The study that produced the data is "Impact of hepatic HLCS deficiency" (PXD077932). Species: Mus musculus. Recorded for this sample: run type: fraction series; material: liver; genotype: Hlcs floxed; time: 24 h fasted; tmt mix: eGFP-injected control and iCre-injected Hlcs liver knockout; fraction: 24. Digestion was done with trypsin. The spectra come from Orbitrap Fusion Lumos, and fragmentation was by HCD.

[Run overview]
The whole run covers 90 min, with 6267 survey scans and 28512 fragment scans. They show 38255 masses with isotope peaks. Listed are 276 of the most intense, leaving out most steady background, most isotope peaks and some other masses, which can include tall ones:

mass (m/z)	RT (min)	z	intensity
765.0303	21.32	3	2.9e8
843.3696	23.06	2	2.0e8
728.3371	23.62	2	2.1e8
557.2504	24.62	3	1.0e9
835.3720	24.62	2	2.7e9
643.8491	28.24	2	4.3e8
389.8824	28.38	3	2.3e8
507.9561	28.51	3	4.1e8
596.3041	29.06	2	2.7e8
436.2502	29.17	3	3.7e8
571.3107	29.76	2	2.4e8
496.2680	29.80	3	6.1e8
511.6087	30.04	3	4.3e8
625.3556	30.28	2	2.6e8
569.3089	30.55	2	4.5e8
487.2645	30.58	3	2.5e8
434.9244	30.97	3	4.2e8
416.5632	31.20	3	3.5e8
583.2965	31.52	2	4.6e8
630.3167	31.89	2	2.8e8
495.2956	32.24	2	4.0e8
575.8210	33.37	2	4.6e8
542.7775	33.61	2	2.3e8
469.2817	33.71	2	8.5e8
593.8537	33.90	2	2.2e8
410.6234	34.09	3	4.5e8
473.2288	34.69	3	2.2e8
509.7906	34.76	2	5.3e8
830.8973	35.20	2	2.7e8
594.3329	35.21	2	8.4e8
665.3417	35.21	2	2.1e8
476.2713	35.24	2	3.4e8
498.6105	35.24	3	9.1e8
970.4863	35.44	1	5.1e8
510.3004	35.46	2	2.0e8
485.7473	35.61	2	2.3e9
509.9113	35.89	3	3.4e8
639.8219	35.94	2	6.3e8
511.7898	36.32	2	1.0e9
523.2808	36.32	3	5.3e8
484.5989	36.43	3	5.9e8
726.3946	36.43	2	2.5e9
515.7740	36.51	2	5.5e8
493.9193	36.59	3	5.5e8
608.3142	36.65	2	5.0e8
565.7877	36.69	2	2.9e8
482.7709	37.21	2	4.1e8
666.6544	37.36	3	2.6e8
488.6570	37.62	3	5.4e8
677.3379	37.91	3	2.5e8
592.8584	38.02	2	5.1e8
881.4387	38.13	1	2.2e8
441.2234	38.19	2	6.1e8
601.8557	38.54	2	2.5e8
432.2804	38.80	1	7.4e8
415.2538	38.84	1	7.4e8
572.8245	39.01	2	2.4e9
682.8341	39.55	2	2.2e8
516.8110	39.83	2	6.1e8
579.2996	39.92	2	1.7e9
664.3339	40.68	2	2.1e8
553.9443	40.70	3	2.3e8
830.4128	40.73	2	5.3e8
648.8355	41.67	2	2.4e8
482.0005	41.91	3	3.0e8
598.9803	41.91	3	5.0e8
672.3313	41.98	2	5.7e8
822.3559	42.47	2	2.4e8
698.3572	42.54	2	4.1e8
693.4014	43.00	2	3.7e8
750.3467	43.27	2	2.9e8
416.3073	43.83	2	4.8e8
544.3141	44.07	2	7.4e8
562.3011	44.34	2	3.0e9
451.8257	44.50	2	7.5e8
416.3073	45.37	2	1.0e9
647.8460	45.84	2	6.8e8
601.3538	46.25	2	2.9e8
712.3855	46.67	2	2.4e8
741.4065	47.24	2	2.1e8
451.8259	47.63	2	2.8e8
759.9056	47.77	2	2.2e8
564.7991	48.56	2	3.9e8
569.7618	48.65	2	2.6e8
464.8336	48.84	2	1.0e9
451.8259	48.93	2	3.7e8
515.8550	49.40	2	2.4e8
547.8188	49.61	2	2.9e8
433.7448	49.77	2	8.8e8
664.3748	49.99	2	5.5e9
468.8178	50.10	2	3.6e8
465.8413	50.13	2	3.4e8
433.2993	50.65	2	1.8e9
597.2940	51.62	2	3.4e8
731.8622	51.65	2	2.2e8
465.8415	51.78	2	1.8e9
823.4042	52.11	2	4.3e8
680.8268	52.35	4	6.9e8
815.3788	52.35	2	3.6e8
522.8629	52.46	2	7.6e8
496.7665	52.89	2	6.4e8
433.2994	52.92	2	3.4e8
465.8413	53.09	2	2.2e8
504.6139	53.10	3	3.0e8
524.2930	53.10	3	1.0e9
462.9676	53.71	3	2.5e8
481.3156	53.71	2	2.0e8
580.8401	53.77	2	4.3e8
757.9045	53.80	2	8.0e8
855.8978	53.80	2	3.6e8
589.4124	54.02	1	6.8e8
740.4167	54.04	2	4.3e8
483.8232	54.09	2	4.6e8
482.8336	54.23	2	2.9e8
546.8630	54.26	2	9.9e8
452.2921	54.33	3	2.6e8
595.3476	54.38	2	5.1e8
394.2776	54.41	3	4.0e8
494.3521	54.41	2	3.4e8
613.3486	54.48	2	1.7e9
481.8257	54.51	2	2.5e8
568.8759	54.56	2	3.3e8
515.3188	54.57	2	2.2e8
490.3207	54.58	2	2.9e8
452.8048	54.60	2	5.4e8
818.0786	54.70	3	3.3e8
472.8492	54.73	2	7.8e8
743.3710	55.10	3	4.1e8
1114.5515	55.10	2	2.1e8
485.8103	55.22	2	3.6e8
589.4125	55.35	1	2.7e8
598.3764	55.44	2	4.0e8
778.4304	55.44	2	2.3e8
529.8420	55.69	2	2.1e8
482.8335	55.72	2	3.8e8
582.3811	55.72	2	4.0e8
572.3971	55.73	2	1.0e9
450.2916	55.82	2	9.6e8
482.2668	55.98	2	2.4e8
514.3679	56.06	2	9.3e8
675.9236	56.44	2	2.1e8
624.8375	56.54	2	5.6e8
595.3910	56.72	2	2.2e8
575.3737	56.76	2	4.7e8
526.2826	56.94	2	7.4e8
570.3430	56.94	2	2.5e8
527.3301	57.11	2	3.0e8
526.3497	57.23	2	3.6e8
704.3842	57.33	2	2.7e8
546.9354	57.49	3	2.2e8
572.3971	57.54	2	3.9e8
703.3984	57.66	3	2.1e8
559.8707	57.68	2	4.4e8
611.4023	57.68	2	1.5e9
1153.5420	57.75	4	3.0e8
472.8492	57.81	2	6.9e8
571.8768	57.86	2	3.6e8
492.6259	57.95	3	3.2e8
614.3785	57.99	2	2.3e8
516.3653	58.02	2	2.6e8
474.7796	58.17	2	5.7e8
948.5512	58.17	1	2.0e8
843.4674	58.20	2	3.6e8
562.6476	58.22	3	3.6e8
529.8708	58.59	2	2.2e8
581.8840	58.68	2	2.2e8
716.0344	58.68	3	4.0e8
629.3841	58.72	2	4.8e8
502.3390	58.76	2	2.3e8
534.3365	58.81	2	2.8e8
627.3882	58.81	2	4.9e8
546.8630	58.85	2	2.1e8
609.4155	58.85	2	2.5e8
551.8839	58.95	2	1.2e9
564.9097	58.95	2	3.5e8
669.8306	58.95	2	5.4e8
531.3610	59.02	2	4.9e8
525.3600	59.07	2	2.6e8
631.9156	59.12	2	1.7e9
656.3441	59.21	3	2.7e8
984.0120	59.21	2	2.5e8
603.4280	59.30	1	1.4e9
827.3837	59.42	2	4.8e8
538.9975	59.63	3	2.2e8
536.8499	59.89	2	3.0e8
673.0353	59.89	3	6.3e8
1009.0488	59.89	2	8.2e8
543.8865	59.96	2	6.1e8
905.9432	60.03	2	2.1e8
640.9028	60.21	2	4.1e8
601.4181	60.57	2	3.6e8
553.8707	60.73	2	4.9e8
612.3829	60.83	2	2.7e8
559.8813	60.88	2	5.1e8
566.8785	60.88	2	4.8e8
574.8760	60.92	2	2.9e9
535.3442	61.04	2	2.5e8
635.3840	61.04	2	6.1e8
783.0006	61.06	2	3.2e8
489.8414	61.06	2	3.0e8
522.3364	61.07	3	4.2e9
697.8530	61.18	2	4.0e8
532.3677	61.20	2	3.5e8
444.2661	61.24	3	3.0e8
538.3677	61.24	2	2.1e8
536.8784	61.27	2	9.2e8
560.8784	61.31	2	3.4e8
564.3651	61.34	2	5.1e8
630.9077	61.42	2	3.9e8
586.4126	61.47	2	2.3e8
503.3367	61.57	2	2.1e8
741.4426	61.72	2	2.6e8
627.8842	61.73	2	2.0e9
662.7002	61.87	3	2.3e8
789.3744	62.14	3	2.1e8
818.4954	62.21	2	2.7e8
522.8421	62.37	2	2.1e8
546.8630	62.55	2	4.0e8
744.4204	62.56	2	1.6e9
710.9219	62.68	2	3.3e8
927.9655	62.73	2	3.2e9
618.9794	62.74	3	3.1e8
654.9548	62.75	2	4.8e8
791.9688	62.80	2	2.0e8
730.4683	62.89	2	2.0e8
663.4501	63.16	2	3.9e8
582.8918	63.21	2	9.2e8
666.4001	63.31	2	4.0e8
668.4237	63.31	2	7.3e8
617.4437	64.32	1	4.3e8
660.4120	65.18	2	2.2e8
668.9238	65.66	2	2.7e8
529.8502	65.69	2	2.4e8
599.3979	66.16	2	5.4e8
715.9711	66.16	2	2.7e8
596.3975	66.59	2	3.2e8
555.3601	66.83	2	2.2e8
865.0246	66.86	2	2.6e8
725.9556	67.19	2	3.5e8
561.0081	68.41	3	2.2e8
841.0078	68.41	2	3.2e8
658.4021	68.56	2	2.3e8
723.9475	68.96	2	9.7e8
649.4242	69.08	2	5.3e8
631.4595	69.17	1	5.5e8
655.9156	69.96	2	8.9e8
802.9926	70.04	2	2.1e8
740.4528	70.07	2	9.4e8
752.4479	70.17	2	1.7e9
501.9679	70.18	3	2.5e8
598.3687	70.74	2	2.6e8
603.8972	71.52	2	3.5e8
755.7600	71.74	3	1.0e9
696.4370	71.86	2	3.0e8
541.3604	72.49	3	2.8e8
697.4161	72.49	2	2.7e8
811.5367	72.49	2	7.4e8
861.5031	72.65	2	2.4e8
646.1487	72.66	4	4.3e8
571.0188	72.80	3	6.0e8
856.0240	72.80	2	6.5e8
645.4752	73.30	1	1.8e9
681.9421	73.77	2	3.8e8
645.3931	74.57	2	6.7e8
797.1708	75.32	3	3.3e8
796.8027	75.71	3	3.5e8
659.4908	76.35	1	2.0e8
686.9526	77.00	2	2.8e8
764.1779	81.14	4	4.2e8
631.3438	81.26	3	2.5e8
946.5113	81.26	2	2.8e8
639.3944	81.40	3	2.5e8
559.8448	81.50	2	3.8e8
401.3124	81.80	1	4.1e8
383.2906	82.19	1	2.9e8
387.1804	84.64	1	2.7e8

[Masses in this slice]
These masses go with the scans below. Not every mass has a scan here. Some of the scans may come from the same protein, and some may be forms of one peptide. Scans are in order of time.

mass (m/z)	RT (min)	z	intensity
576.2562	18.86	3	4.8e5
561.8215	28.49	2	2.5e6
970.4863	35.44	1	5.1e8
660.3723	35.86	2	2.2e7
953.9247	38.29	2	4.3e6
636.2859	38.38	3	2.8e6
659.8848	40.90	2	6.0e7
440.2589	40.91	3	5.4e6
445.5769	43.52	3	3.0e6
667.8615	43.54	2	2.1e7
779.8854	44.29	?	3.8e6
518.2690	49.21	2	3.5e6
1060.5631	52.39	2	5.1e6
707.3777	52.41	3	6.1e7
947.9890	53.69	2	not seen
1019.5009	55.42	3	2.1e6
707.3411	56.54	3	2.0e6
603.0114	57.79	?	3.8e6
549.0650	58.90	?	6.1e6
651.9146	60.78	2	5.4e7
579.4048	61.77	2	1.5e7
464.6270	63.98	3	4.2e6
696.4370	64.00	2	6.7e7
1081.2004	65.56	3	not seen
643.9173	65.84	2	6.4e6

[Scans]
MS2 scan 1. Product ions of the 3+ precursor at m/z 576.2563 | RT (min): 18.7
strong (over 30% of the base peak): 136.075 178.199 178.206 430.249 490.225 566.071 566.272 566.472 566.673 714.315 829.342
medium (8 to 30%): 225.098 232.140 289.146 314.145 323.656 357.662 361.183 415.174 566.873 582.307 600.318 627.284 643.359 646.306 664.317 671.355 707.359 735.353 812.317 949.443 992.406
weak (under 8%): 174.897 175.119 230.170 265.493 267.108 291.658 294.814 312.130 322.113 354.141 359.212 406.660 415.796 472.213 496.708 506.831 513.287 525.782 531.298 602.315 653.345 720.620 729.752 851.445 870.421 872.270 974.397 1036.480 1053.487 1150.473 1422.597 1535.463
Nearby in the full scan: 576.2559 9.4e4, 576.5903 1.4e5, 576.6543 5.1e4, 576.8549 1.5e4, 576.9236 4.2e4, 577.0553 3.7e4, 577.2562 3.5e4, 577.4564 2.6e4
Annotation:
- 136.075: Y immonium
- 175.119: y1
- 225.098: internal SH
- 230.170: whole tag
- 232.140: y2
- 267.108: internal HE
- 314.145: y5 2+
- 354.141: internal SHE
- 357.662: y6 2+
- 359.212: b1
- 361.183: y3
- 406.660: y7-NH3 2+
- 415.174: y7 2+
- 430.249: b2
- 472.213: y4-H2O
- 490.225: y4
- 496.708: y8 2+
- 513.287: b3-CH4SO
- 600.318: b4-CH4SO
- 627.284: y5
- 646.306: b4-H2O
- 664.317: b4
- 671.355: b5-CH4SO
- 707.359: a5
- 714.315: y6
- 735.353: b5
- 812.317: y7-NH3
- 829.342: y7
- 949.443: b7-CH4SO
- 974.397: y8-H2O
- 992.406: y8
- 1036.480: b8-CH4SO
- 1150.473: y10
Best hit: [TMT6plex]-EAM[Oxidation]SAYN[Deamidated]SHEEGR (prob. 0.99)
Protein: Glycogen debranching enzyme (Agl, F8VPN4)

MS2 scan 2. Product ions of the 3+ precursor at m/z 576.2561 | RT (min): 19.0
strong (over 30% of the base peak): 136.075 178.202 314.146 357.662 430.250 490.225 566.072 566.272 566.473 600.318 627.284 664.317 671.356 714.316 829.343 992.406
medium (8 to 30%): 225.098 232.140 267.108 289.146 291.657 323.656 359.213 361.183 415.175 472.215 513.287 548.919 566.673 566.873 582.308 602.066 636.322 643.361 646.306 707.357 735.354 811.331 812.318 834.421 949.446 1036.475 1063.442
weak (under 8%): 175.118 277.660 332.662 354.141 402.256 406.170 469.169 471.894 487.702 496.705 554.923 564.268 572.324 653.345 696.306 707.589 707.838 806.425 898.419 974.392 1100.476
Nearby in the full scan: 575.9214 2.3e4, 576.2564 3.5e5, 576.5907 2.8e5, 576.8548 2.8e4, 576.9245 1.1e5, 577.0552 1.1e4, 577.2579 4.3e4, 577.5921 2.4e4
Same precursor as scan 1 and at about the same time. Shared peaks include scan 1's y5, y5 2+, y6, y6 2+, y7, y7 2+, y8 and y8 2+.
Annotation:
- 136.075: Y immonium
- 175.118: y1
- 225.098: internal SH
- 232.140: y2
- 267.108: internal HE
- 314.146: y5 2+
- 354.141: internal SHE
- 357.662: y6 2+
- 359.213: b1
- 361.183: y3
- 402.256: a2
- 406.170: y7-H2O 2+
- 415.175: y7 2+
- 430.250: b2
- 469.169: internal N[Deamidated]SHE
- 472.215: y4-H2O
- 487.702: y8-H2O 2+
- 490.225: y4
- 496.705: y8 2+
- 513.287: b3-CH4SO
- 554.923: precursor-CH4SO 3+
- 600.318: b4-CH4SO
- 627.284: y5
- 636.322: a4
- 646.306: b4-H2O
- 664.317: b4
- 671.356: b5-CH4SO
- 696.306: y6-H2O
- 707.357: a5
- 714.316: y6
- 735.354: b5
- 811.331: y7-H2O
- 812.318: y7-NH3
- 829.343: y7
- 834.421: b6-CH4SO
- 898.419: b6
- 949.446: b7-CH4SO
- 974.392: y8-H2O
- 992.406: y8
- 1036.475: b8-CH4SO
- 1063.442: y9
- 1100.476: b8
Best hit: [TMT6plex]-EAM[Oxidation]SAYN[Deamidated]SHEEGR (prob. 0.99)
Protein: Glycogen debranching enzyme (Agl, F8VPN4)

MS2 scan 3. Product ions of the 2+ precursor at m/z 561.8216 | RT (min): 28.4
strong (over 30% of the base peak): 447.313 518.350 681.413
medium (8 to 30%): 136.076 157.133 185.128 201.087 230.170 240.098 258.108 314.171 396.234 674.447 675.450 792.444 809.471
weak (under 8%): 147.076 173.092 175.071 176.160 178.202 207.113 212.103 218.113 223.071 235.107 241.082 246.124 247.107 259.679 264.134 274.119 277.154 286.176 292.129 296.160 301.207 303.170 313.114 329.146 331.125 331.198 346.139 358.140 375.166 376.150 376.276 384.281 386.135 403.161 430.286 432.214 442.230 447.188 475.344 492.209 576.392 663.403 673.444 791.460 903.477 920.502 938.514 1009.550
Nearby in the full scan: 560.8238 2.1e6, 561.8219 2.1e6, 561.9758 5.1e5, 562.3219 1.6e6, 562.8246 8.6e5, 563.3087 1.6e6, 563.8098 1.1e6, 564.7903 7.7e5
Annotation:
- 136.076: Y immonium
- 157.133: a2
- 185.128: b2
- 207.113: internal YA-CO
- 230.170: whole tag
- 235.107: internal YA
- 240.098: internal EQ-H2O
- 258.108: internal EQ
- 264.134: internal QY-CO
- 286.176: a3
- 292.129: internal QY
- 296.160: b3-H2O
- 314.171: b3
- 376.276: y1
- 430.286: y2-NH3
- 442.230: b4
- 447.313: y2
- 492.209: internal EQYA
- 518.350: y3
- 663.403: y4-H2O
- 681.413: y4
- 792.444: y5-NH3
- 809.471: y5
- 920.502: y6-H2O
- 938.514: y6
Best hit: ALEQYAAK[TMT6plex] (prob. 0.70) or something unlisted (prob. 0.30)

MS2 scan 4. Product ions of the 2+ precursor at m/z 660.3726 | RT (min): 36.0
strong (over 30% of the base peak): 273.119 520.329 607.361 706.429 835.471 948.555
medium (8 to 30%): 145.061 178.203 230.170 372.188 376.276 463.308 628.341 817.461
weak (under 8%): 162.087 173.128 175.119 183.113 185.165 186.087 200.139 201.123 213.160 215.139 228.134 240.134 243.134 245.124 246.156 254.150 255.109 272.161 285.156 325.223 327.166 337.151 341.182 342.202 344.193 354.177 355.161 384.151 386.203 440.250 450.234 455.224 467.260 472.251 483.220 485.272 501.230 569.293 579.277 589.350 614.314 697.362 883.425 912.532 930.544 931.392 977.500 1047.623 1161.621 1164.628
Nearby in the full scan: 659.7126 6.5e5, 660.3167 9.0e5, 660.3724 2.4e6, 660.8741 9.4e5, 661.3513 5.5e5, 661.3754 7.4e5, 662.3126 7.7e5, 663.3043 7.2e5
Annotation:
- 145.061: b2
- 185.165: internal VL-CO
- 186.087: internal GQ
- 200.139: internal QV-CO
- 213.160: internal VL
- 215.139: internal LE-CO
- 228.134: internal QV
- 230.170: whole tag
- 243.134: internal LE
- 245.124: a3
- 255.109: b3-H2O
- 273.119: b3
- 285.156: internal GQV
- 342.202: internal VLE
- 344.193: a4
- 354.177: b4-H2O
- 355.161: b4-NH3
- 372.188: b4
- 376.276: y1
- 463.308: y2
- 467.260: b5-H2O
- 485.272: b5
- 520.329: y3
- 589.350: y4-H2O
- 607.361: y4
- 614.314: b6
- 706.429: y5
- 817.461: y6-H2O
- 835.471: y6
- 930.544: y7-H2O
- 948.555: y7
- 1047.623: y8
Best hit: SGQVLEVSGSK[TMT6plex] (prob. 0.99)
Protein: V-type proton ATPase subunit B, brain isoform (Atp6v1b2, P62814)

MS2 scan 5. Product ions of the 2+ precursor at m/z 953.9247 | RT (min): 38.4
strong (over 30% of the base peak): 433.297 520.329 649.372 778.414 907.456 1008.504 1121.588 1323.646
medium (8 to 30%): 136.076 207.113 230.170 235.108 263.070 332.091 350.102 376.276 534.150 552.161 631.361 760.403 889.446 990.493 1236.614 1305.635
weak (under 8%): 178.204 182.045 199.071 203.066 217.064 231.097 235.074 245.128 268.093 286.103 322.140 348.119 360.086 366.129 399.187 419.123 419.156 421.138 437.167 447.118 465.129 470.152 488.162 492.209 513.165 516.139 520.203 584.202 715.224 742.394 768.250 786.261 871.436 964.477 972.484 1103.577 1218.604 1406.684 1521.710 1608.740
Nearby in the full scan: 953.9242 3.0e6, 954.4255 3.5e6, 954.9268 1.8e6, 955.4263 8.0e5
Annotation:
- 136.076: Y immonium
- 203.066: internal SD
- 207.113: a2
- 217.064: internal M[Oxidation]S-H2O
- 230.170: whole tag
- 231.097: internal TE
- 235.074: internal M[Oxidation]S
- 235.108: b2
- 263.070: internal DM[Oxidation]
- 322.140: b3
- 332.091: internal SDM[Oxidation]-H2O
- 348.119: internal YSD-H2O
- 350.102: internal SDM[Oxidation]
- 366.129: internal YSD
- 376.276: y1
- 419.156: b4-H2O
- 433.297: y2
- 437.167: b4
- 465.129: internal DM[Oxidation]SD
- 513.165: internal YSDM[Oxidation]
- 520.203: b5-CH4SO
- 520.329: y3
- 584.202: b5
- 631.361: y4-H2O
- 649.372: y4
- 760.403: y5-H2O
- 768.250: b7-H2O
- 778.414: y5
- 786.261: b7
- 889.446: y6-H2O
- 907.456: y6
- 990.493: y7-H2O
- 1008.504: y7
- 1103.577: y8-H2O
- 1121.588: y8
- 1218.604: y9-H2O
- 1236.614: y9
- 1305.635: y10-H2O
- 1323.646: y10
- 1406.684: y11-CH4SO
- 1521.710: y12-CH4SO
- 1608.740: y13-CH4SO
Best hit: AYSDM[Oxidation]SDLTEEESGK[TMT6plex] (prob. 0.99)
Protein: Regulator of microtubule dynamics protein 3 (Rmdn3, Q3UJU9)

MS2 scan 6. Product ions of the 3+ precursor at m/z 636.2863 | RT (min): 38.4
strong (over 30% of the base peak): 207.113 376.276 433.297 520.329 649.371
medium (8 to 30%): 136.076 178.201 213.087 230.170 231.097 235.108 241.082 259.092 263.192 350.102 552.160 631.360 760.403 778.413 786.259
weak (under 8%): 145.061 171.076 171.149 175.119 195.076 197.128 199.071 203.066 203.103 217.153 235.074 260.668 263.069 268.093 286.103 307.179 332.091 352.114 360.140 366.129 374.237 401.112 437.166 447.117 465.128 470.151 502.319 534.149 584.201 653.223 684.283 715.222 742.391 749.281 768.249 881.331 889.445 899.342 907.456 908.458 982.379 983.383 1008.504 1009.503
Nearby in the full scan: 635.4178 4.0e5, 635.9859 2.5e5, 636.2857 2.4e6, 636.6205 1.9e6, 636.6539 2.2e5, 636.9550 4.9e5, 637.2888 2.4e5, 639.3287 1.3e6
Same neutral mass as scan 5, at another charge and at about the same time. Shared peaks include that scan's b7, y1, y2, y3, y4, y5, y6 and y7.
Annotation:
- 136.076: Y immonium
- 145.061: internal SG
- 203.066: internal SD
- 203.103: internal TE-CO
- 207.113: a2
- 213.087: internal TE-H2O
- 217.153: y2 2+
- 230.170: whole tag
- 231.097: internal TE
- 235.074: internal M[Oxidation]S
- 235.108: b2
- 241.082: internal EE-H2O
- 259.092: internal EE
- 260.668: y3 2+
- 263.069: internal DM[Oxidation]
- 332.091: internal SDM[Oxidation]-H2O
- 350.102: internal SDM[Oxidation]
- 360.140: internal TEE
- 366.129: internal YSD
- 376.276: y1
- 433.297: y2
- 437.166: b4
- 465.128: internal DM[Oxidation]SD
- 502.319: y3-H2O
- 520.329: y3
- 584.201: b5
- 631.360: y4-H2O
- 649.371: y4
- 653.223: b6-H2O
- 760.403: y5-H2O
- 768.249: b7-H2O
- 778.413: y5
- 786.259: b7
- 881.331: b8-H2O
- 889.445: y6-H2O
- 899.342: b8
- 907.456: y6
- 908.458: y6 isotope
- 982.379: b9-H2O
- 983.383: b9-H2O isotope
- 1008.504: y7
Best hit: AYSDM[Oxidation]SDLTEEESGK[TMT6plex] (prob. 0.99)
Protein: Regulator of microtubule dynamics protein 3 (Rmdn3, Q3UJU9)

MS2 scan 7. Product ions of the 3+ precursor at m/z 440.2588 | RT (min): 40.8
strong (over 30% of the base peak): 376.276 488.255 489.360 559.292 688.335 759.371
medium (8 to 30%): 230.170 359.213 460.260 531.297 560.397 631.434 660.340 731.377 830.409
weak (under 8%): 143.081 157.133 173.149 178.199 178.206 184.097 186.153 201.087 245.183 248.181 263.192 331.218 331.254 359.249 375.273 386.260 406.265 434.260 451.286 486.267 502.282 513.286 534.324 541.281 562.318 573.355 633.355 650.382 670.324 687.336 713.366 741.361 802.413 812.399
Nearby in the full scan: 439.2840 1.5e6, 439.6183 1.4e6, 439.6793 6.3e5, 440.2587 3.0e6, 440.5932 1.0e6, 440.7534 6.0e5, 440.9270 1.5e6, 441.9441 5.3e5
Annotation:
- 143.081: internal AA
- 201.087: internal EA
- 230.170: whole tag
- 245.183: y2 2+
- 331.218: a1
- 359.213: b1
- 359.249: y1-NH3
- 376.276: y1
- 434.260: precursor-H2O 3+
- 460.260: a2
- 488.255: b2
- 489.360: y2
- 531.297: a3
- 541.281: b3-H2O
- 559.292: b3
- 560.397: y3
- 631.434: y4
- 660.340: a4
- 670.324: b4-H2O
- 688.335: b4
- 731.377: a5
- 741.361: b5-H2O
- 759.371: b5
- 802.413: a6
- 812.399: b6-H2O
- 830.409: b6
Best hit: [TMT6plex]-EEAEAALK[TMT6plex] (prob. 0.99)
Protein: Regulator of microtubule dynamics protein 3 (Rmdn3, Q3UJU9)

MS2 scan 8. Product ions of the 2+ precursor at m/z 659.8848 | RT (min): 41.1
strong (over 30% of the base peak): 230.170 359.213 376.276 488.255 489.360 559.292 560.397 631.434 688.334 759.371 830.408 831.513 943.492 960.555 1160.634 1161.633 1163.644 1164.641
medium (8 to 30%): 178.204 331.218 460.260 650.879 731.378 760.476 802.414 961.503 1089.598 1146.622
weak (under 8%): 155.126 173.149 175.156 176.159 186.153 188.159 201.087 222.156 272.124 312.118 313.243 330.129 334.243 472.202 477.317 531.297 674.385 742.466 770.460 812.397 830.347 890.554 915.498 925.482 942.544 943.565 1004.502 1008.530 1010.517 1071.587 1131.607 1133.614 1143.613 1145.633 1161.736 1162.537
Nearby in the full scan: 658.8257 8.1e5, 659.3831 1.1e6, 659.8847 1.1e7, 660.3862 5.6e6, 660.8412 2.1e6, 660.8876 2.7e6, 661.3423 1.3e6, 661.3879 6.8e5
The same neutral mass as scan 7, at another charge and at about the same time. The peaks in common include scan 7's b3, b4, b5, b6, y1, y2, y3 and y4.
Annotation:
- 201.087: internal EA
- 230.170: whole tag
- 272.124: internal AEA
- 312.118: internal EAE-H2O
- 330.129: internal EAE
- 331.218: a1
- 359.213: b1
- 376.276: y1
- 460.260: a2
- 488.255: b2
- 489.360: y2
- 531.297: a3
- 559.292: b3
- 560.397: y3
- 631.434: y4
- 650.879: precursor-H2O 2+
- 688.334: b4
- 731.378: a5
- 742.466: y5-H2O
- 759.371: b5
- 760.476: y5
- 802.414: a6
- 812.397: b6-H2O
- 830.408: b6
- 831.513: y6
- 915.498: a7
- 925.482: b7-H2O
- 942.544: y7-H2O
- 943.492: b7
- 960.555: y7
Best hit: [TMT6plex]-EEAEAALK[TMT6plex] (prob. 0.99)
Protein: Regulator of microtubule dynamics protein 3 (Rmdn3, Q3UJU9)

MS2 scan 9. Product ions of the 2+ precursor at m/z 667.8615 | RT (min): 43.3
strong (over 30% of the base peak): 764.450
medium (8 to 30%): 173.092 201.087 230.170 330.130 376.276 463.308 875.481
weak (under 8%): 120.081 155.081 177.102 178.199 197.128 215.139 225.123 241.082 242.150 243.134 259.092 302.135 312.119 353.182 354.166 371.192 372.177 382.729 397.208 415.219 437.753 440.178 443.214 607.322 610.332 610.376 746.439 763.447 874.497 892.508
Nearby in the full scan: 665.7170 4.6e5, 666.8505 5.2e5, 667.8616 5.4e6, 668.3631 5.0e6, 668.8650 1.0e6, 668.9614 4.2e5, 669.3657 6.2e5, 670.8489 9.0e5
Annotation:
- 120.081: F immonium
- 155.081: internal PG
- 173.092: a2
- 201.087: b2
- 215.139: internal EL-CO
- 225.123: internal EL-H2O
- 230.170: whole tag
- 241.082: internal EE-H2O
- 242.150: internal LQ
- 243.134: internal EL
- 259.092: internal EE
- 302.135: a3
- 312.119: b3-H2O
- 330.130: b3
- 353.182: internal ELQ-H2O
- 354.166: internal EEL-H2O
- 371.192: internal ELQ
- 372.177: internal EEL
- 376.276: y1
- 382.729: y5 2+
- 415.219: a4
- 437.753: y6-H2O 2+
- 443.214: b4
- 463.308: y2
- 610.376: y3
- 746.439: y5-H2O
- 764.450: y5
- 874.497: y6-H2O
- 875.481: y6-NH3
- 892.508: y6
Best hit: AEELQPGFSK[TMT6plex] (prob. 0.99)
Protein: Regulator of microtubule dynamics protein 3 (Rmdn3, Q3UJU9)

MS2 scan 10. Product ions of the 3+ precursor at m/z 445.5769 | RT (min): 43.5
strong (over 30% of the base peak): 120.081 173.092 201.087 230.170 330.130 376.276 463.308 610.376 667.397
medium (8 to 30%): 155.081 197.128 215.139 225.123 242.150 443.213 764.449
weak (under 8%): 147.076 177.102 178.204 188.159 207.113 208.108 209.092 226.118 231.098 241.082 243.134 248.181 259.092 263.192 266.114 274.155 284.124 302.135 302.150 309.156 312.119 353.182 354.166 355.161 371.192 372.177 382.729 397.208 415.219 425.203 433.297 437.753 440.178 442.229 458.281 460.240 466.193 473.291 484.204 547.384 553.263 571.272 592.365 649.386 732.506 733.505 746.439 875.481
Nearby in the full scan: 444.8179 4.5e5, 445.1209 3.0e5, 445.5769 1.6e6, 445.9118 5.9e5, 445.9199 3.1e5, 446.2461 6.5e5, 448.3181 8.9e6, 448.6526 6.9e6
Same neutral mass as scan 9, at another charge and at about the same time. Shared peaks include scan 9's b2, b3, b4, y1, y2, y3, y5 and y5 2+.
Annotation:
- 120.081: F immonium
- 155.081: internal PG
- 173.092: a2
- 201.087: b2
- 215.139: internal EL-CO
- 225.123: internal EL-H2O
- 226.118: internal QP
- 230.170: whole tag
- 231.098: internal EE-CO
- 241.082: internal EE-H2O
- 242.150: internal LQ
- 243.134: internal EL
- 259.092: internal EE
- 302.135: a3
- 302.150: internal PGF
- 312.119: b3-H2O
- 330.130: b3
- 353.182: internal ELQ-H2O
- 354.166: internal EEL-H2O
- 371.192: internal ELQ
- 372.177: internal EEL
- 376.276: y1
- 382.729: y5 2+
- 415.219: a4
- 425.203: b4-H2O
- 437.753: y6-H2O 2+
- 443.213: b4
- 463.308: y2
- 553.263: b5-H2O
- 571.272: b5
- 592.365: y3-H2O
- 610.376: y3
- 649.386: y4-H2O
- 667.397: y4
- 746.439: y5-H2O
- 764.449: y5
- 875.481: y6-NH3
Best hit: AEELQPGFSK[TMT6plex] (prob. 0.99)
Protein: Regulator of microtubule dynamics protein 3 (Rmdn3, Q3UJU9)

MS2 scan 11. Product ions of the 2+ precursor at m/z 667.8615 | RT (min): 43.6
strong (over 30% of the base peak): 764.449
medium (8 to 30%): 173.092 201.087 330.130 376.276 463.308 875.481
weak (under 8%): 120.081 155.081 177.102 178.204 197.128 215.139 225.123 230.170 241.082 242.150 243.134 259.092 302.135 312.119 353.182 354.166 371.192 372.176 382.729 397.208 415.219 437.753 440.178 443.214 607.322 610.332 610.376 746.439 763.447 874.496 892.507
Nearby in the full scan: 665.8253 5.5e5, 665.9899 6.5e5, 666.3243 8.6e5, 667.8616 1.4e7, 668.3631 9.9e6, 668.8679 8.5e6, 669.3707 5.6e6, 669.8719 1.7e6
The same precursor as scan 9 and at about the same time. The peaks in common include that scan's b3, b4, y1, y2, y3, y5, y5 2+ and y6.
Annotation:
- 120.081: F immonium
- 155.081: internal PG
- 173.092: a2
- 201.087: b2
- 215.139: internal EL-CO
- 225.123: internal EL-H2O
- 230.170: whole tag
- 241.082: internal EE-H2O
- 242.150: internal LQ
- 243.134: internal EL
- 259.092: internal EE
- 302.135: a3
- 312.119: b3-H2O
- 330.130: b3
- 353.182: internal ELQ-H2O
- 354.166: internal EEL-H2O
- 371.192: internal ELQ
- 372.176: internal EEL
- 376.276: y1
- 382.729: y5 2+
- 415.219: a4
- 437.753: y6-H2O 2+
- 443.214: b4
- 463.308: y2
- 610.376: y3
- 746.439: y5-H2O
- 764.449: y5
- 874.496: y6-H2O
- 875.481: y6-NH3
- 892.507: y6
Best hit: AEELQPGFSK[TMT6plex] (prob. 0.99)
Protein: Regulator of microtubule dynamics protein 3 (Rmdn3, Q3UJU9)

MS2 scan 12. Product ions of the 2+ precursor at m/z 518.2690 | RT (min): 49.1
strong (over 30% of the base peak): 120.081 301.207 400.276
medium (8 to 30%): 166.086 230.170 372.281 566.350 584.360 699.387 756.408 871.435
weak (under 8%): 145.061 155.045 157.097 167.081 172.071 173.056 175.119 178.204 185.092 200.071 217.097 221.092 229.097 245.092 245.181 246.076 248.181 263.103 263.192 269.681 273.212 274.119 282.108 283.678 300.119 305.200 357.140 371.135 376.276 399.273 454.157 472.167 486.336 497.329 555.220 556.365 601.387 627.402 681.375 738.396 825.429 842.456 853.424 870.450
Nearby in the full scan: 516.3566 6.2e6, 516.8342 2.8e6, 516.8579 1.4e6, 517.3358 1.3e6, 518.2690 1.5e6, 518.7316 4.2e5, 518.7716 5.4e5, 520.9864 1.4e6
Annotation:
- 120.081: F immonium
- 145.061: internal DG-CO
- 157.097: internal PS-CO
- 166.086: y1
- 167.081: internal PS-H2O
- 172.071: internal GN
- 173.056: internal DG
- 185.092: internal PS
- 230.170: whole tag
- 263.103: y2-NH3
- 273.212: a1
- 282.108: internal PSD-H2O
- 300.119: internal PSD
- 301.207: b1
- 357.140: internal PSDG
- 372.281: a2
- 400.276: b2
- 497.329: b3
- 556.365: a4
- 566.350: b4-H2O
- 584.360: b4
- 681.375: b5-H2O
- 699.387: b5
- 738.396: b6-H2O
- 756.408: b6
- 842.456: a7
- 853.424: b7-NH3
- 870.450: b7
Best hit: [TMT6plex]-AVPSDGNF (prob. 0.99)
Protein: Aromatic-L-amino-acid decarboxylase (Ddc, O88533)

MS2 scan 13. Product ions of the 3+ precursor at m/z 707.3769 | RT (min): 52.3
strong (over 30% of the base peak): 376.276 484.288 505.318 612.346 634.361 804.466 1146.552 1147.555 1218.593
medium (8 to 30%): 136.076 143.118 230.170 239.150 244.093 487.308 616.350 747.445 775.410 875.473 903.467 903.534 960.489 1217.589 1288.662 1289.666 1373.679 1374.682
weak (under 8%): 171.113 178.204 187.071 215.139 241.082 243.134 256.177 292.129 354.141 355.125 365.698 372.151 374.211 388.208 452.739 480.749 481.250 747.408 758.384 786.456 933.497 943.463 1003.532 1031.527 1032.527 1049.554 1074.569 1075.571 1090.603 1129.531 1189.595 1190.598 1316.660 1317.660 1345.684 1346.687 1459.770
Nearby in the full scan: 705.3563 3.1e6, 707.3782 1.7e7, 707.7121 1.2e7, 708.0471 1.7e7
Annotation:
- 136.076: Y immonium
- 143.118: internal AV-CO
- 171.113: internal AV
- 187.071: internal AD
- 215.139: internal LE-CO
- 230.170: whole tag
- 239.150: b2-NH3
- 243.134: internal LE
- 244.093: internal DQ
- 256.177: b2
- 292.129: internal QY
- 372.151: internal QGAD
- 376.276: y1
- 388.208: b6 2+
- 480.749: b8 2+
- 481.250: b8 2+ isotope
- 484.288: b4
- 487.308: y2-H2O
- 505.318: y2
- 612.346: b5
- 616.350: y3-H2O
- 634.361: y3
- 747.445: y4
- 758.384: b6-NH3
- 775.410: b6
- 786.456: y5-H2O
- 804.466: y5
- 875.473: a7
- 903.467: b7
- 903.534: y6
- 943.463: b8-NH3
- 960.489: b8
- 1003.532: a9
- 1031.527: b9
- 1032.527: b9 isotope
- 1129.531: b10-NH3
- 1146.552: b10
- 1147.555: b10 isotope
- 1189.595: a11
- 1190.598: a11 isotope
- 1217.589: b11
- 1218.593: b11 isotope
- 1288.662: a12
- 1289.666: a12 isotope
- 1316.660: b12
- 1345.684: a13
- 1373.679: b13
Best hit: VRIDQYQGADAVGLEEK[TMT6plex] (prob. 0.99)
Protein: Thioredoxin-like protein 1 (Txnl1, Q8CDN6)

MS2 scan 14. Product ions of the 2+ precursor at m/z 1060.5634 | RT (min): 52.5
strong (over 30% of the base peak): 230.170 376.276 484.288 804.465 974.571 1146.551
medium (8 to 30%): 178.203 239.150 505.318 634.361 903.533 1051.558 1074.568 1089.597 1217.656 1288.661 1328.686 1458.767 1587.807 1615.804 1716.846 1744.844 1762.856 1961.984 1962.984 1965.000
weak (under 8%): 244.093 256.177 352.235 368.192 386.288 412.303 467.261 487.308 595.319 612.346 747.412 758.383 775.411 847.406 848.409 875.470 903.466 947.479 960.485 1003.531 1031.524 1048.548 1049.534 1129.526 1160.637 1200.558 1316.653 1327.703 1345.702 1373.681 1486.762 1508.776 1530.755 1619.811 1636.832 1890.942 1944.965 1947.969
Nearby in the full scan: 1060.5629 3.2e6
Same neutral mass as scan 13, in a different charge state and at about the same time. The peaks in common include scan 13's b10, b12, b13, y1, y2, y3, y5 and y6.
Annotation:
- 230.170: whole tag
- 239.150: b2-NH3
- 244.093: internal DQ
- 256.177: b2
- 352.235: b3-NH3
- 376.276: y1
- 467.261: b4-NH3
- 484.288: b4
- 487.308: y2-H2O
- 505.318: y2
- 595.319: b5-NH3
- 612.346: b5
- 634.361: y3
- 747.412: a6
- 758.383: b6-NH3
- 775.411: b6
- 804.465: y5
- 875.470: a7
- 903.466: b7
- 903.533: y6
- 960.485: b8
- 974.571: y7
- 1003.531: a9
- 1031.524: b9
- 1051.558: precursor-H2O 2+
- 1089.597: y8
- 1129.526: b10-NH3
- 1146.551: b10
- 1160.637: y9
- 1200.558: b11-NH3
- 1217.656: y10
- 1288.661: a12
- 1316.653: b12
- 1327.703: y11-H2O
- 1328.686: y11-NH3
- 1345.702: y11
- 1373.681: b13
- 1458.767: a14
- 1486.762: b14
- 1508.776: y12
- 1587.807: a15
- 1615.804: b15
- 1619.811: y13-NH3
- 1636.832: y13
- 1716.846: a16
- 1744.844: b16
Best hit: VRIDQYQGADAVGLEEK[TMT6plex] (prob. 0.99)
Protein: Thioredoxin-like protein 1 (Txnl1, Q8CDN6)

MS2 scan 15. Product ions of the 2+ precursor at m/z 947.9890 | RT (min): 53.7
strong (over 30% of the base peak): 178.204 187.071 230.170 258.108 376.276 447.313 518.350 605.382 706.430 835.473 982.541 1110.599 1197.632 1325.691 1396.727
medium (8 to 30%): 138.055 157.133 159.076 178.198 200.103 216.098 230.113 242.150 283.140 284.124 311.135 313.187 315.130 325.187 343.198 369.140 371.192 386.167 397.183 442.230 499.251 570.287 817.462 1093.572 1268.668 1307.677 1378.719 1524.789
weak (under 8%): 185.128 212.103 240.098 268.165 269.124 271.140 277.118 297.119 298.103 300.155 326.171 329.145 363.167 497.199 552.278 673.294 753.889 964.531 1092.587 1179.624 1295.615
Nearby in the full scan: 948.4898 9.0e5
Annotation:
- 157.133: internal AL-CO
- 159.076: a2
- 185.128: internal AL
- 187.071: b2
- 200.103: internal QA
- 216.098: internal SQ
- 230.113: a3
- 230.170: whole tag
- 240.098: b3-H2O
- 242.150: internal LQ
- 258.108: b3
- 277.118: internal FE
- 300.155: internal DAL
- 313.187: internal ALQ
- 343.198: a4
- 363.167: internal SQF
- 371.192: b4
- 376.276: y1
- 447.313: y2
- 499.251: b5
- 518.350: y3
- 552.278: b6-H2O
- 570.287: b6
- 605.382: y4
- 706.430: y5
- 753.889: y13-H2O 2+
- 817.462: y6-H2O
- 835.473: y6
- 964.531: y7-H2O
- 982.541: y7
- 1092.587: y8-H2O
- 1093.572: y8-NH3
- 1110.599: y8
- 1179.624: y9-H2O
- 1197.632: y9
- 1268.668: y10
- 1307.677: y11-H2O
- 1325.691: y11
- 1378.719: y12-H2O
- 1396.727: y12
- 1524.789: y13
Best hit: ADALQAGASQFETSAAK[TMT6plex] (prob. 0.99)
Protein: Vesicle-associated membrane protein 3 (Vamp3, P63024) (or a close relative)

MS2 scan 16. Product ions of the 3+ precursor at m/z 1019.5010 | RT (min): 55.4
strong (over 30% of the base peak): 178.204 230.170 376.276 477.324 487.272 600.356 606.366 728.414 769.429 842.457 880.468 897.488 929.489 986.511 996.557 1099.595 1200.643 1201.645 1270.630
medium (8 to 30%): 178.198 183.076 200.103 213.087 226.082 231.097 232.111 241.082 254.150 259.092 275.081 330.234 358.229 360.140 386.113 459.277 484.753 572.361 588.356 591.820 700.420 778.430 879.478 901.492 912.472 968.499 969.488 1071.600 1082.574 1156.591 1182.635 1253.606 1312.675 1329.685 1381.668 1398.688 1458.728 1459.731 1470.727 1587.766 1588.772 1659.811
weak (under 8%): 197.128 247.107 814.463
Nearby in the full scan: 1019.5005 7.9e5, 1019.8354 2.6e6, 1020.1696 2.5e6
Annotation:
- 200.103: internal AQ
- 213.087: internal TE-H2O
- 230.170: whole tag
- 231.097: internal TE
- 241.082: internal EE-H2O
- 259.092: internal EE
- 275.081: internal NC[Carbamidomethyl]
- 330.234: a1
- 358.229: b1
- 360.140: internal TEE
- 376.276: y1
- 459.277: a2
- 477.324: y2
- 487.272: b2
- 572.361: a3
- 588.356: y3-H2O
- 600.356: b3
- 606.366: y3
- 700.420: a4
- 728.414: b4
- 769.429: y4
- 814.463: a5
- 842.457: b5
- 879.478: y5-H2O
- 880.468: y5-NH3
- 897.488: y5
- 901.492: a6
- 929.489: b6
- 968.499: b7-H2O
- 969.488: b7-NH3
- 986.511: b7
- 996.557: y6
- 1071.600: a8
- 1082.574: b8-NH3
- 1099.595: b8
- 1156.591: y7
- 1182.635: b9-H2O
- 1200.643: b9
- 1201.645: b9 isotope
- 1253.606: y8-NH3
- 1270.630: y8
- 1329.685: b10
- 1381.668: y9-NH3
- 1398.688: y9
- 1458.728: b11
- 1459.731: b11 isotope
- 1587.766: b12
- 1588.772: b12 isotope
Best hit: [TMT6plex]-QELQNSGLTEEEAQNC[Carbamidomethyl]VQYETK[TMT6plex] (prob. 0.99)
Protein: Complement component C6 (C6, E9Q6D8)

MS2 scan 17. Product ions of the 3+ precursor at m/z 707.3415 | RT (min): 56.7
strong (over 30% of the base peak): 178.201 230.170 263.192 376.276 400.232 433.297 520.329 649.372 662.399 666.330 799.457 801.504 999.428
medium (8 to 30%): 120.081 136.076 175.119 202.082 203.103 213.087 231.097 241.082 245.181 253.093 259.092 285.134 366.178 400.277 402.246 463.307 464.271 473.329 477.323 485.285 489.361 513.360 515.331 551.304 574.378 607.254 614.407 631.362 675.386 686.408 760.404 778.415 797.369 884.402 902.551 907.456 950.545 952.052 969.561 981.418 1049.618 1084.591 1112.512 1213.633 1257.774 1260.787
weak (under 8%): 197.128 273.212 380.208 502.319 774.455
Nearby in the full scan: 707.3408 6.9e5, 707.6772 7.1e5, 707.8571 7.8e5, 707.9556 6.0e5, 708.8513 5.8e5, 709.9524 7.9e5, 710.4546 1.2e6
Against scan 6, the neutral mass is about 213.17 Da heavier. The peaks in common include scan 6's y1, y2, y3, y4, y5 and y6. Shifted by that mass: scan 6's b5 to 797.369, b7 to 999.428, b8 to 1112.512.
Annotation:
- 136.076: Y immonium
- 203.103: internal TE-CO
- 213.087: internal TE-H2O
- 230.170: whole tag
- 231.097: internal TE
- 241.082: internal EE-H2O
- 259.092: internal EE
- 273.212: a1
- 376.276: y1
- 433.297: y2
- 464.271: b2
- 502.319: y3-H2O
- 520.329: y3
- 551.304: b3
- 631.362: y4-H2O
- 649.372: y4
- 666.330: b4
- 760.404: y5-H2O
- 778.415: y5
- 797.369: b5
- 884.402: b6
- 907.456: y6
- 981.418: b7-H2O
- 999.428: b7
- 1112.512: b8
Best hit: [TMT6plex]-AYSDMSDLTEEESGK[TMT6plex] (prob. 0.99)
Protein: Regulator of microtubule dynamics protein 3 (Rmdn3, Q3UJU9)

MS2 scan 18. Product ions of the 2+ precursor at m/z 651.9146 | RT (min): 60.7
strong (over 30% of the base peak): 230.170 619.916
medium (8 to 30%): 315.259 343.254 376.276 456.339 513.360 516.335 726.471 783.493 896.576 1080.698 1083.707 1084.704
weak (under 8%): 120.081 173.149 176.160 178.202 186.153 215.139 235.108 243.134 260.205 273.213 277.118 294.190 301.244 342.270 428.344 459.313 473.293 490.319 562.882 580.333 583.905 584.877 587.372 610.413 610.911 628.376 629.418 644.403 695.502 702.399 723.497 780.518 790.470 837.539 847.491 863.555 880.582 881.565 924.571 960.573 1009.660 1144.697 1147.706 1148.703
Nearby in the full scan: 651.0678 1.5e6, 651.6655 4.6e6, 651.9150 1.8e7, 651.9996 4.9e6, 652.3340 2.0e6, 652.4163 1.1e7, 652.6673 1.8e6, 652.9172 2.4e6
Annotation:
- 230.170: whole tag
- 315.259: a1
- 343.254: b1
- 376.276: y1
- 428.344: a2
- 456.339: b2
- 459.313: y2-CH4SO
- 513.360: b3
- 516.335: y3-CH4SO
- 580.333: y3
- 610.413: b4
- 619.916: precursor-CH4SO 2+
- 629.418: y4-CH4SO
- 695.502: a5
- 723.497: b5
- 726.471: y5-CH4SO
- 780.518: b6
- 783.493: y6-CH4SO
- 790.470: y5
- 847.491: y6
- 863.555: b7-CH4SO
- 896.576: y7-CH4SO
- 960.573: y7
Best hit: [TMT6plex]-LLGPLGM[Oxidation]K[TMT6plex] (prob. 0.99)
Protein: Glycogen debranching enzyme (Agl, F8VPN4)

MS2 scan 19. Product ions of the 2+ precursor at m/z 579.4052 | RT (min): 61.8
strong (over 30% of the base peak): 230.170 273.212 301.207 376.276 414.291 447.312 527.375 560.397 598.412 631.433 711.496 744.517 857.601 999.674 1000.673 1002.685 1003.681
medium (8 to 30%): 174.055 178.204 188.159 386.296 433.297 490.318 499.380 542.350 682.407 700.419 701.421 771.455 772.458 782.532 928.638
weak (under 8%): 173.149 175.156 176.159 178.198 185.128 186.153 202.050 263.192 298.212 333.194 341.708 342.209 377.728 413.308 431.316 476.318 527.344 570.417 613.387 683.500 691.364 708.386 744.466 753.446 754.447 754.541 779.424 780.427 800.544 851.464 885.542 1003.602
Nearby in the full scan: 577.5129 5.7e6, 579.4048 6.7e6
Annotation:
- 185.128: internal LA
- 230.170: whole tag
- 273.212: a1
- 298.212: internal LLA
- 301.207: b1
- 376.276: y1
- 386.296: a2
- 414.291: b2
- 447.312: y2
- 499.380: a3
- 527.375: b3
- 560.397: y3
- 570.417: a4
- 598.412: b4
- 631.433: y4
- 683.500: a5
- 711.496: b5
- 744.517: y5
- 754.541: a6
- 782.532: b6
- 857.601: y6
Best hit: [TMT6plex]-ALLALAK[TMT6plex] (prob. 0.99)
Protein: Annexin A1 (Anxa1, P10107) (or a close relative)

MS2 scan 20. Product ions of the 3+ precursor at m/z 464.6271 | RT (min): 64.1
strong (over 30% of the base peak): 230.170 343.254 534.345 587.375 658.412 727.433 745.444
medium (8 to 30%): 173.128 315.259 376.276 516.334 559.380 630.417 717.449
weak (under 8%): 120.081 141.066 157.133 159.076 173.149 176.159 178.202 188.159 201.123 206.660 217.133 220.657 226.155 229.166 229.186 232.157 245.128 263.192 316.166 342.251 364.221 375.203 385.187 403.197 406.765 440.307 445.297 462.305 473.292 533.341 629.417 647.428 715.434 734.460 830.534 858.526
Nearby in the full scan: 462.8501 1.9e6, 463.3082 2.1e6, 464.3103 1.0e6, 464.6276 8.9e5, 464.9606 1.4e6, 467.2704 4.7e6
Annotation:
- 120.081: F immonium
- 141.066: internal AS-H2O
- 159.076: internal AS
- 173.128: internal SI-CO
- 201.123: internal SI
- 217.133: internal PF-CO
- 230.170: whole tag
- 232.157: y2 2+
- 245.128: internal PF
- 315.259: a1
- 316.166: internal PFA
- 343.254: b1
- 376.276: y1
- 403.197: internal PFAS
- 440.307: b2
- 445.297: y2-H2O
- 516.334: y3-H2O
- 534.345: y3
- 559.380: a3
- 587.375: b3
- 629.417: y4-H2O
- 630.417: a4
- 647.428: y4
- 658.412: b4
- 717.449: a5
- 727.433: b5-H2O
- 734.460: y5
- 745.444: b5
- 830.534: a6
- 858.526: b6
Best hit: [TMT6plex]-IPFASIASK[TMT6plex] (prob. 0.99)
Protein: Glycogen debranching enzyme (Agl, F8VPN4)

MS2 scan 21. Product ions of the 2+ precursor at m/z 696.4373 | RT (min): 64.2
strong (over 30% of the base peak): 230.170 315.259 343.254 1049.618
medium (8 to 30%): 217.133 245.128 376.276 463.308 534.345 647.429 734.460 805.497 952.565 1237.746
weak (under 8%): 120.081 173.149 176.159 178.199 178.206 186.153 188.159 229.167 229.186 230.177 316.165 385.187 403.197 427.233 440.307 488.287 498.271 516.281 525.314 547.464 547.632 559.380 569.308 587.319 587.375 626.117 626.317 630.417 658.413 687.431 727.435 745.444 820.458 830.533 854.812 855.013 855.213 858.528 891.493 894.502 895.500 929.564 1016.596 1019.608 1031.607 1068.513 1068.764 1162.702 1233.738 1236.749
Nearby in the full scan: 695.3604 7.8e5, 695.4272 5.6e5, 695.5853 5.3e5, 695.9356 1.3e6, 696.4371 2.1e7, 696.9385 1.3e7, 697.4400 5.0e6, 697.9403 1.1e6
Same neutral mass as scan 20, in a different charge state and at about the same time. Recurring here: scan 20's b3, b4, b5, b6, y1, y3, y4 and y5.
Annotation:
- 120.081: F immonium
- 217.133: internal PF-CO
- 230.170: whole tag
- 245.128: internal PF
- 315.259: a1
- 316.165: internal PFA
- 343.254: b1
- 376.276: y1
- 403.197: internal PFAS
- 440.307: b2
- 463.308: y2
- 516.281: internal PFASI
- 525.314: y8 2+
- 534.345: y3
- 559.380: a3
- 587.319: internal PFASIA
- 587.375: b3
- 630.417: a4
- 647.429: y4
- 658.413: b4
- 687.431: precursor-H2O 2+
- 727.435: b5-H2O
- 734.460: y5
- 745.444: b5
- 805.497: y6
- 830.533: a6
- 858.528: b6
- 929.564: b7
- 952.565: y7
- 1016.596: b8
- 1031.607: y8-H2O
- 1049.618: y8
Best hit: [TMT6plex]-IPFASIASK[TMT6plex] (prob. 0.99)
Protein: Glycogen debranching enzyme (Agl, F8VPN4)

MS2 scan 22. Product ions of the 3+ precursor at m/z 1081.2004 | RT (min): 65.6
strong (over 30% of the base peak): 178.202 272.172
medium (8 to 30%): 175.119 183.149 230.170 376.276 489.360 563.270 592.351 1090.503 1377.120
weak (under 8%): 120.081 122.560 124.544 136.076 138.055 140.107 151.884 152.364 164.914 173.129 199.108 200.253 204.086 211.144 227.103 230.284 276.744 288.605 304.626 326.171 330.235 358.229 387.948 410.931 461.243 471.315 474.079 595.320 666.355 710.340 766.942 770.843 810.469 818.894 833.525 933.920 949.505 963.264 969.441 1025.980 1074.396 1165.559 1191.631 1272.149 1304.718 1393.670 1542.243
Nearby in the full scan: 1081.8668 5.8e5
Annotation:
- 120.081: F immonium
- 230.170: whole tag
- 376.276: y1
- 489.360: y2
- 563.270: b3
- 710.340: b4
- 770.843: b11 2+
- 933.920: b14 2+
- 949.505: y6
- 969.441: b15 2+
- 1025.980: b16 2+
- 1090.503: b17 2+
- 1191.631: y8
- 1304.718: y9
- 1377.120: b22 2+
Best hit: [TMT6plex]-SMDFEEAERSEPTQALELTEDDIK[TMT6plex] (prob. 0.90)
Protein: Thioredoxin-like protein 1 (Txnl1, Q8CDN6)

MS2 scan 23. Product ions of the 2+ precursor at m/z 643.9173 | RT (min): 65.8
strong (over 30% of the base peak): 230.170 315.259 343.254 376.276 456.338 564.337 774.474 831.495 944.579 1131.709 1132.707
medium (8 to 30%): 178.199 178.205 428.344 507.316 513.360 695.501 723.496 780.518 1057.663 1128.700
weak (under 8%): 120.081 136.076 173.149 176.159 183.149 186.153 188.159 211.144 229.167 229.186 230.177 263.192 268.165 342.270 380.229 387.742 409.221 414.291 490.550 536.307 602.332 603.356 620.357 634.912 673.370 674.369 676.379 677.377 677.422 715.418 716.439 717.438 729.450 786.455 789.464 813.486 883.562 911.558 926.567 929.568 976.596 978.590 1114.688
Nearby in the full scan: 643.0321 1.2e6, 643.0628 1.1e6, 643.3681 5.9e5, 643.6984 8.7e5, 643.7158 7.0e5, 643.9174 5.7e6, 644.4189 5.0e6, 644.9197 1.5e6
Against scan 18, this peptide measures about 15.99 Da lighter. The peaks in common include scan 18's b1, b2, b3, b5, b6 and y1. Shifted by that mass: scan 18's y3 to 564.337, y5 to 774.474, y6 to 831.495, y7 to 944.579.
Annotation:
- 183.149: internal PL-CO
- 211.144: internal PL
- 230.170: whole tag
- 268.165: internal LGP
- 315.259: a1
- 343.254: b1
- 376.276: y1
- 387.742: y5 2+
- 428.344: a2
- 456.338: b2
- 507.316: y2
- 513.360: b3
- 564.337: y3
- 634.912: precursor-H2O 2+
- 677.422: y4
- 695.501: a5
- 723.496: b5
- 774.474: y5
- 780.518: b6
- 831.495: y6
- 883.562: a7
- 911.558: b7
- 944.579: y7
Best hit: [TMT6plex]-LLGPLGMK[TMT6plex] (prob. 0.99)
Protein: Glycogen debranching enzyme (Agl, F8VPN4)

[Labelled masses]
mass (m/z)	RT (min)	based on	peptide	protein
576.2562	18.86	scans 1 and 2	[TMT6plex]-EAM[Oxidation]SAYN[Deamidated]SHEEGR	Agl
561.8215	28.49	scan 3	ALEQYAAK[TMT6plex] (uncertain)	-
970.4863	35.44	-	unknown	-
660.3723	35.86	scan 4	SGQVLEVSGSK[TMT6plex]	Atp6v1b2
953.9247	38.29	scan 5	AYSDM[Oxidation]SDLTEEESGK[TMT6plex]	Rmdn3
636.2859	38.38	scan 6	AYSDM[Oxidation]SDLTEEESGK[TMT6plex]	Rmdn3
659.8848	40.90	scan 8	[TMT6plex]-EEAEAALK[TMT6plex]	Rmdn3
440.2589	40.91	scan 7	[TMT6plex]-EEAEAALK[TMT6plex]	Rmdn3
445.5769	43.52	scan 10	AEELQPGFSK[TMT6plex]	Rmdn3
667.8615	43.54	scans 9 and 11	AEELQPGFSK[TMT6plex]	Rmdn3
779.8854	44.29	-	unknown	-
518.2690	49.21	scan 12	[TMT6plex]-AVPSDGNF	Ddc
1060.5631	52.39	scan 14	VRIDQYQGADAVGLEEK[TMT6plex]	Txnl1
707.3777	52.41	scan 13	VRIDQYQGADAVGLEEK[TMT6plex]	Txnl1
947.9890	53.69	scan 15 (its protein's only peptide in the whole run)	ADALQAGASQFETSAAK[TMT6plex]	Vamp3 (or a close relative) (rests on one peptide)
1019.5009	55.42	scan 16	[TMT6plex]-QELQNSGLTEEEAQNC[Carbamidomethyl]VQYETK[TMT6plex]	C6
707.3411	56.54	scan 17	[TMT6plex]-AYSDMSDLTEEESGK[TMT6plex]	Rmdn3
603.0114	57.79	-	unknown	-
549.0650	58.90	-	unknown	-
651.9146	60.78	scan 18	[TMT6plex]-LLGPLGM[Oxidation]K[TMT6plex]	Agl
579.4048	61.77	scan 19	[TMT6plex]-ALLALAK[TMT6plex]	Anxa1 (or a close relative)
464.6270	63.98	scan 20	[TMT6plex]-IPFASIASK[TMT6plex]	Agl
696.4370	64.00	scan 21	[TMT6plex]-IPFASIASK[TMT6plex]	Agl
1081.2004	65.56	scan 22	[TMT6plex]-SMDFEEAERSEPTQALELTEDDIK[TMT6plex]	Txnl1
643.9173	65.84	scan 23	[TMT6plex]-LLGPLGMK[TMT6plex]	Agl

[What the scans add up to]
- Scans 1, 2, 18, 20, 21 and 23: 3 peptides of Glycogen debranching enzyme (Agl, F8VPN4). These scans cover residues 579-591, 890-898 and 1408-1415 of its 1532 residues.
- Scans 5, 6, 7, 8, 9, 10, 11 and 17: 3 peptides of Regulator of microtubule dynamics protein 3 (Rmdn3, Q3UJU9). These scans cover residues 284-298, 307-314 and 410-419 of its 470 residues.
- Scans 13, 14 and 22: 2 peptides of Thioredoxin-like protein 1 (Txnl1, Q8CDN6). These scans cover residues 86-102 and 203-226 of its 289 residues.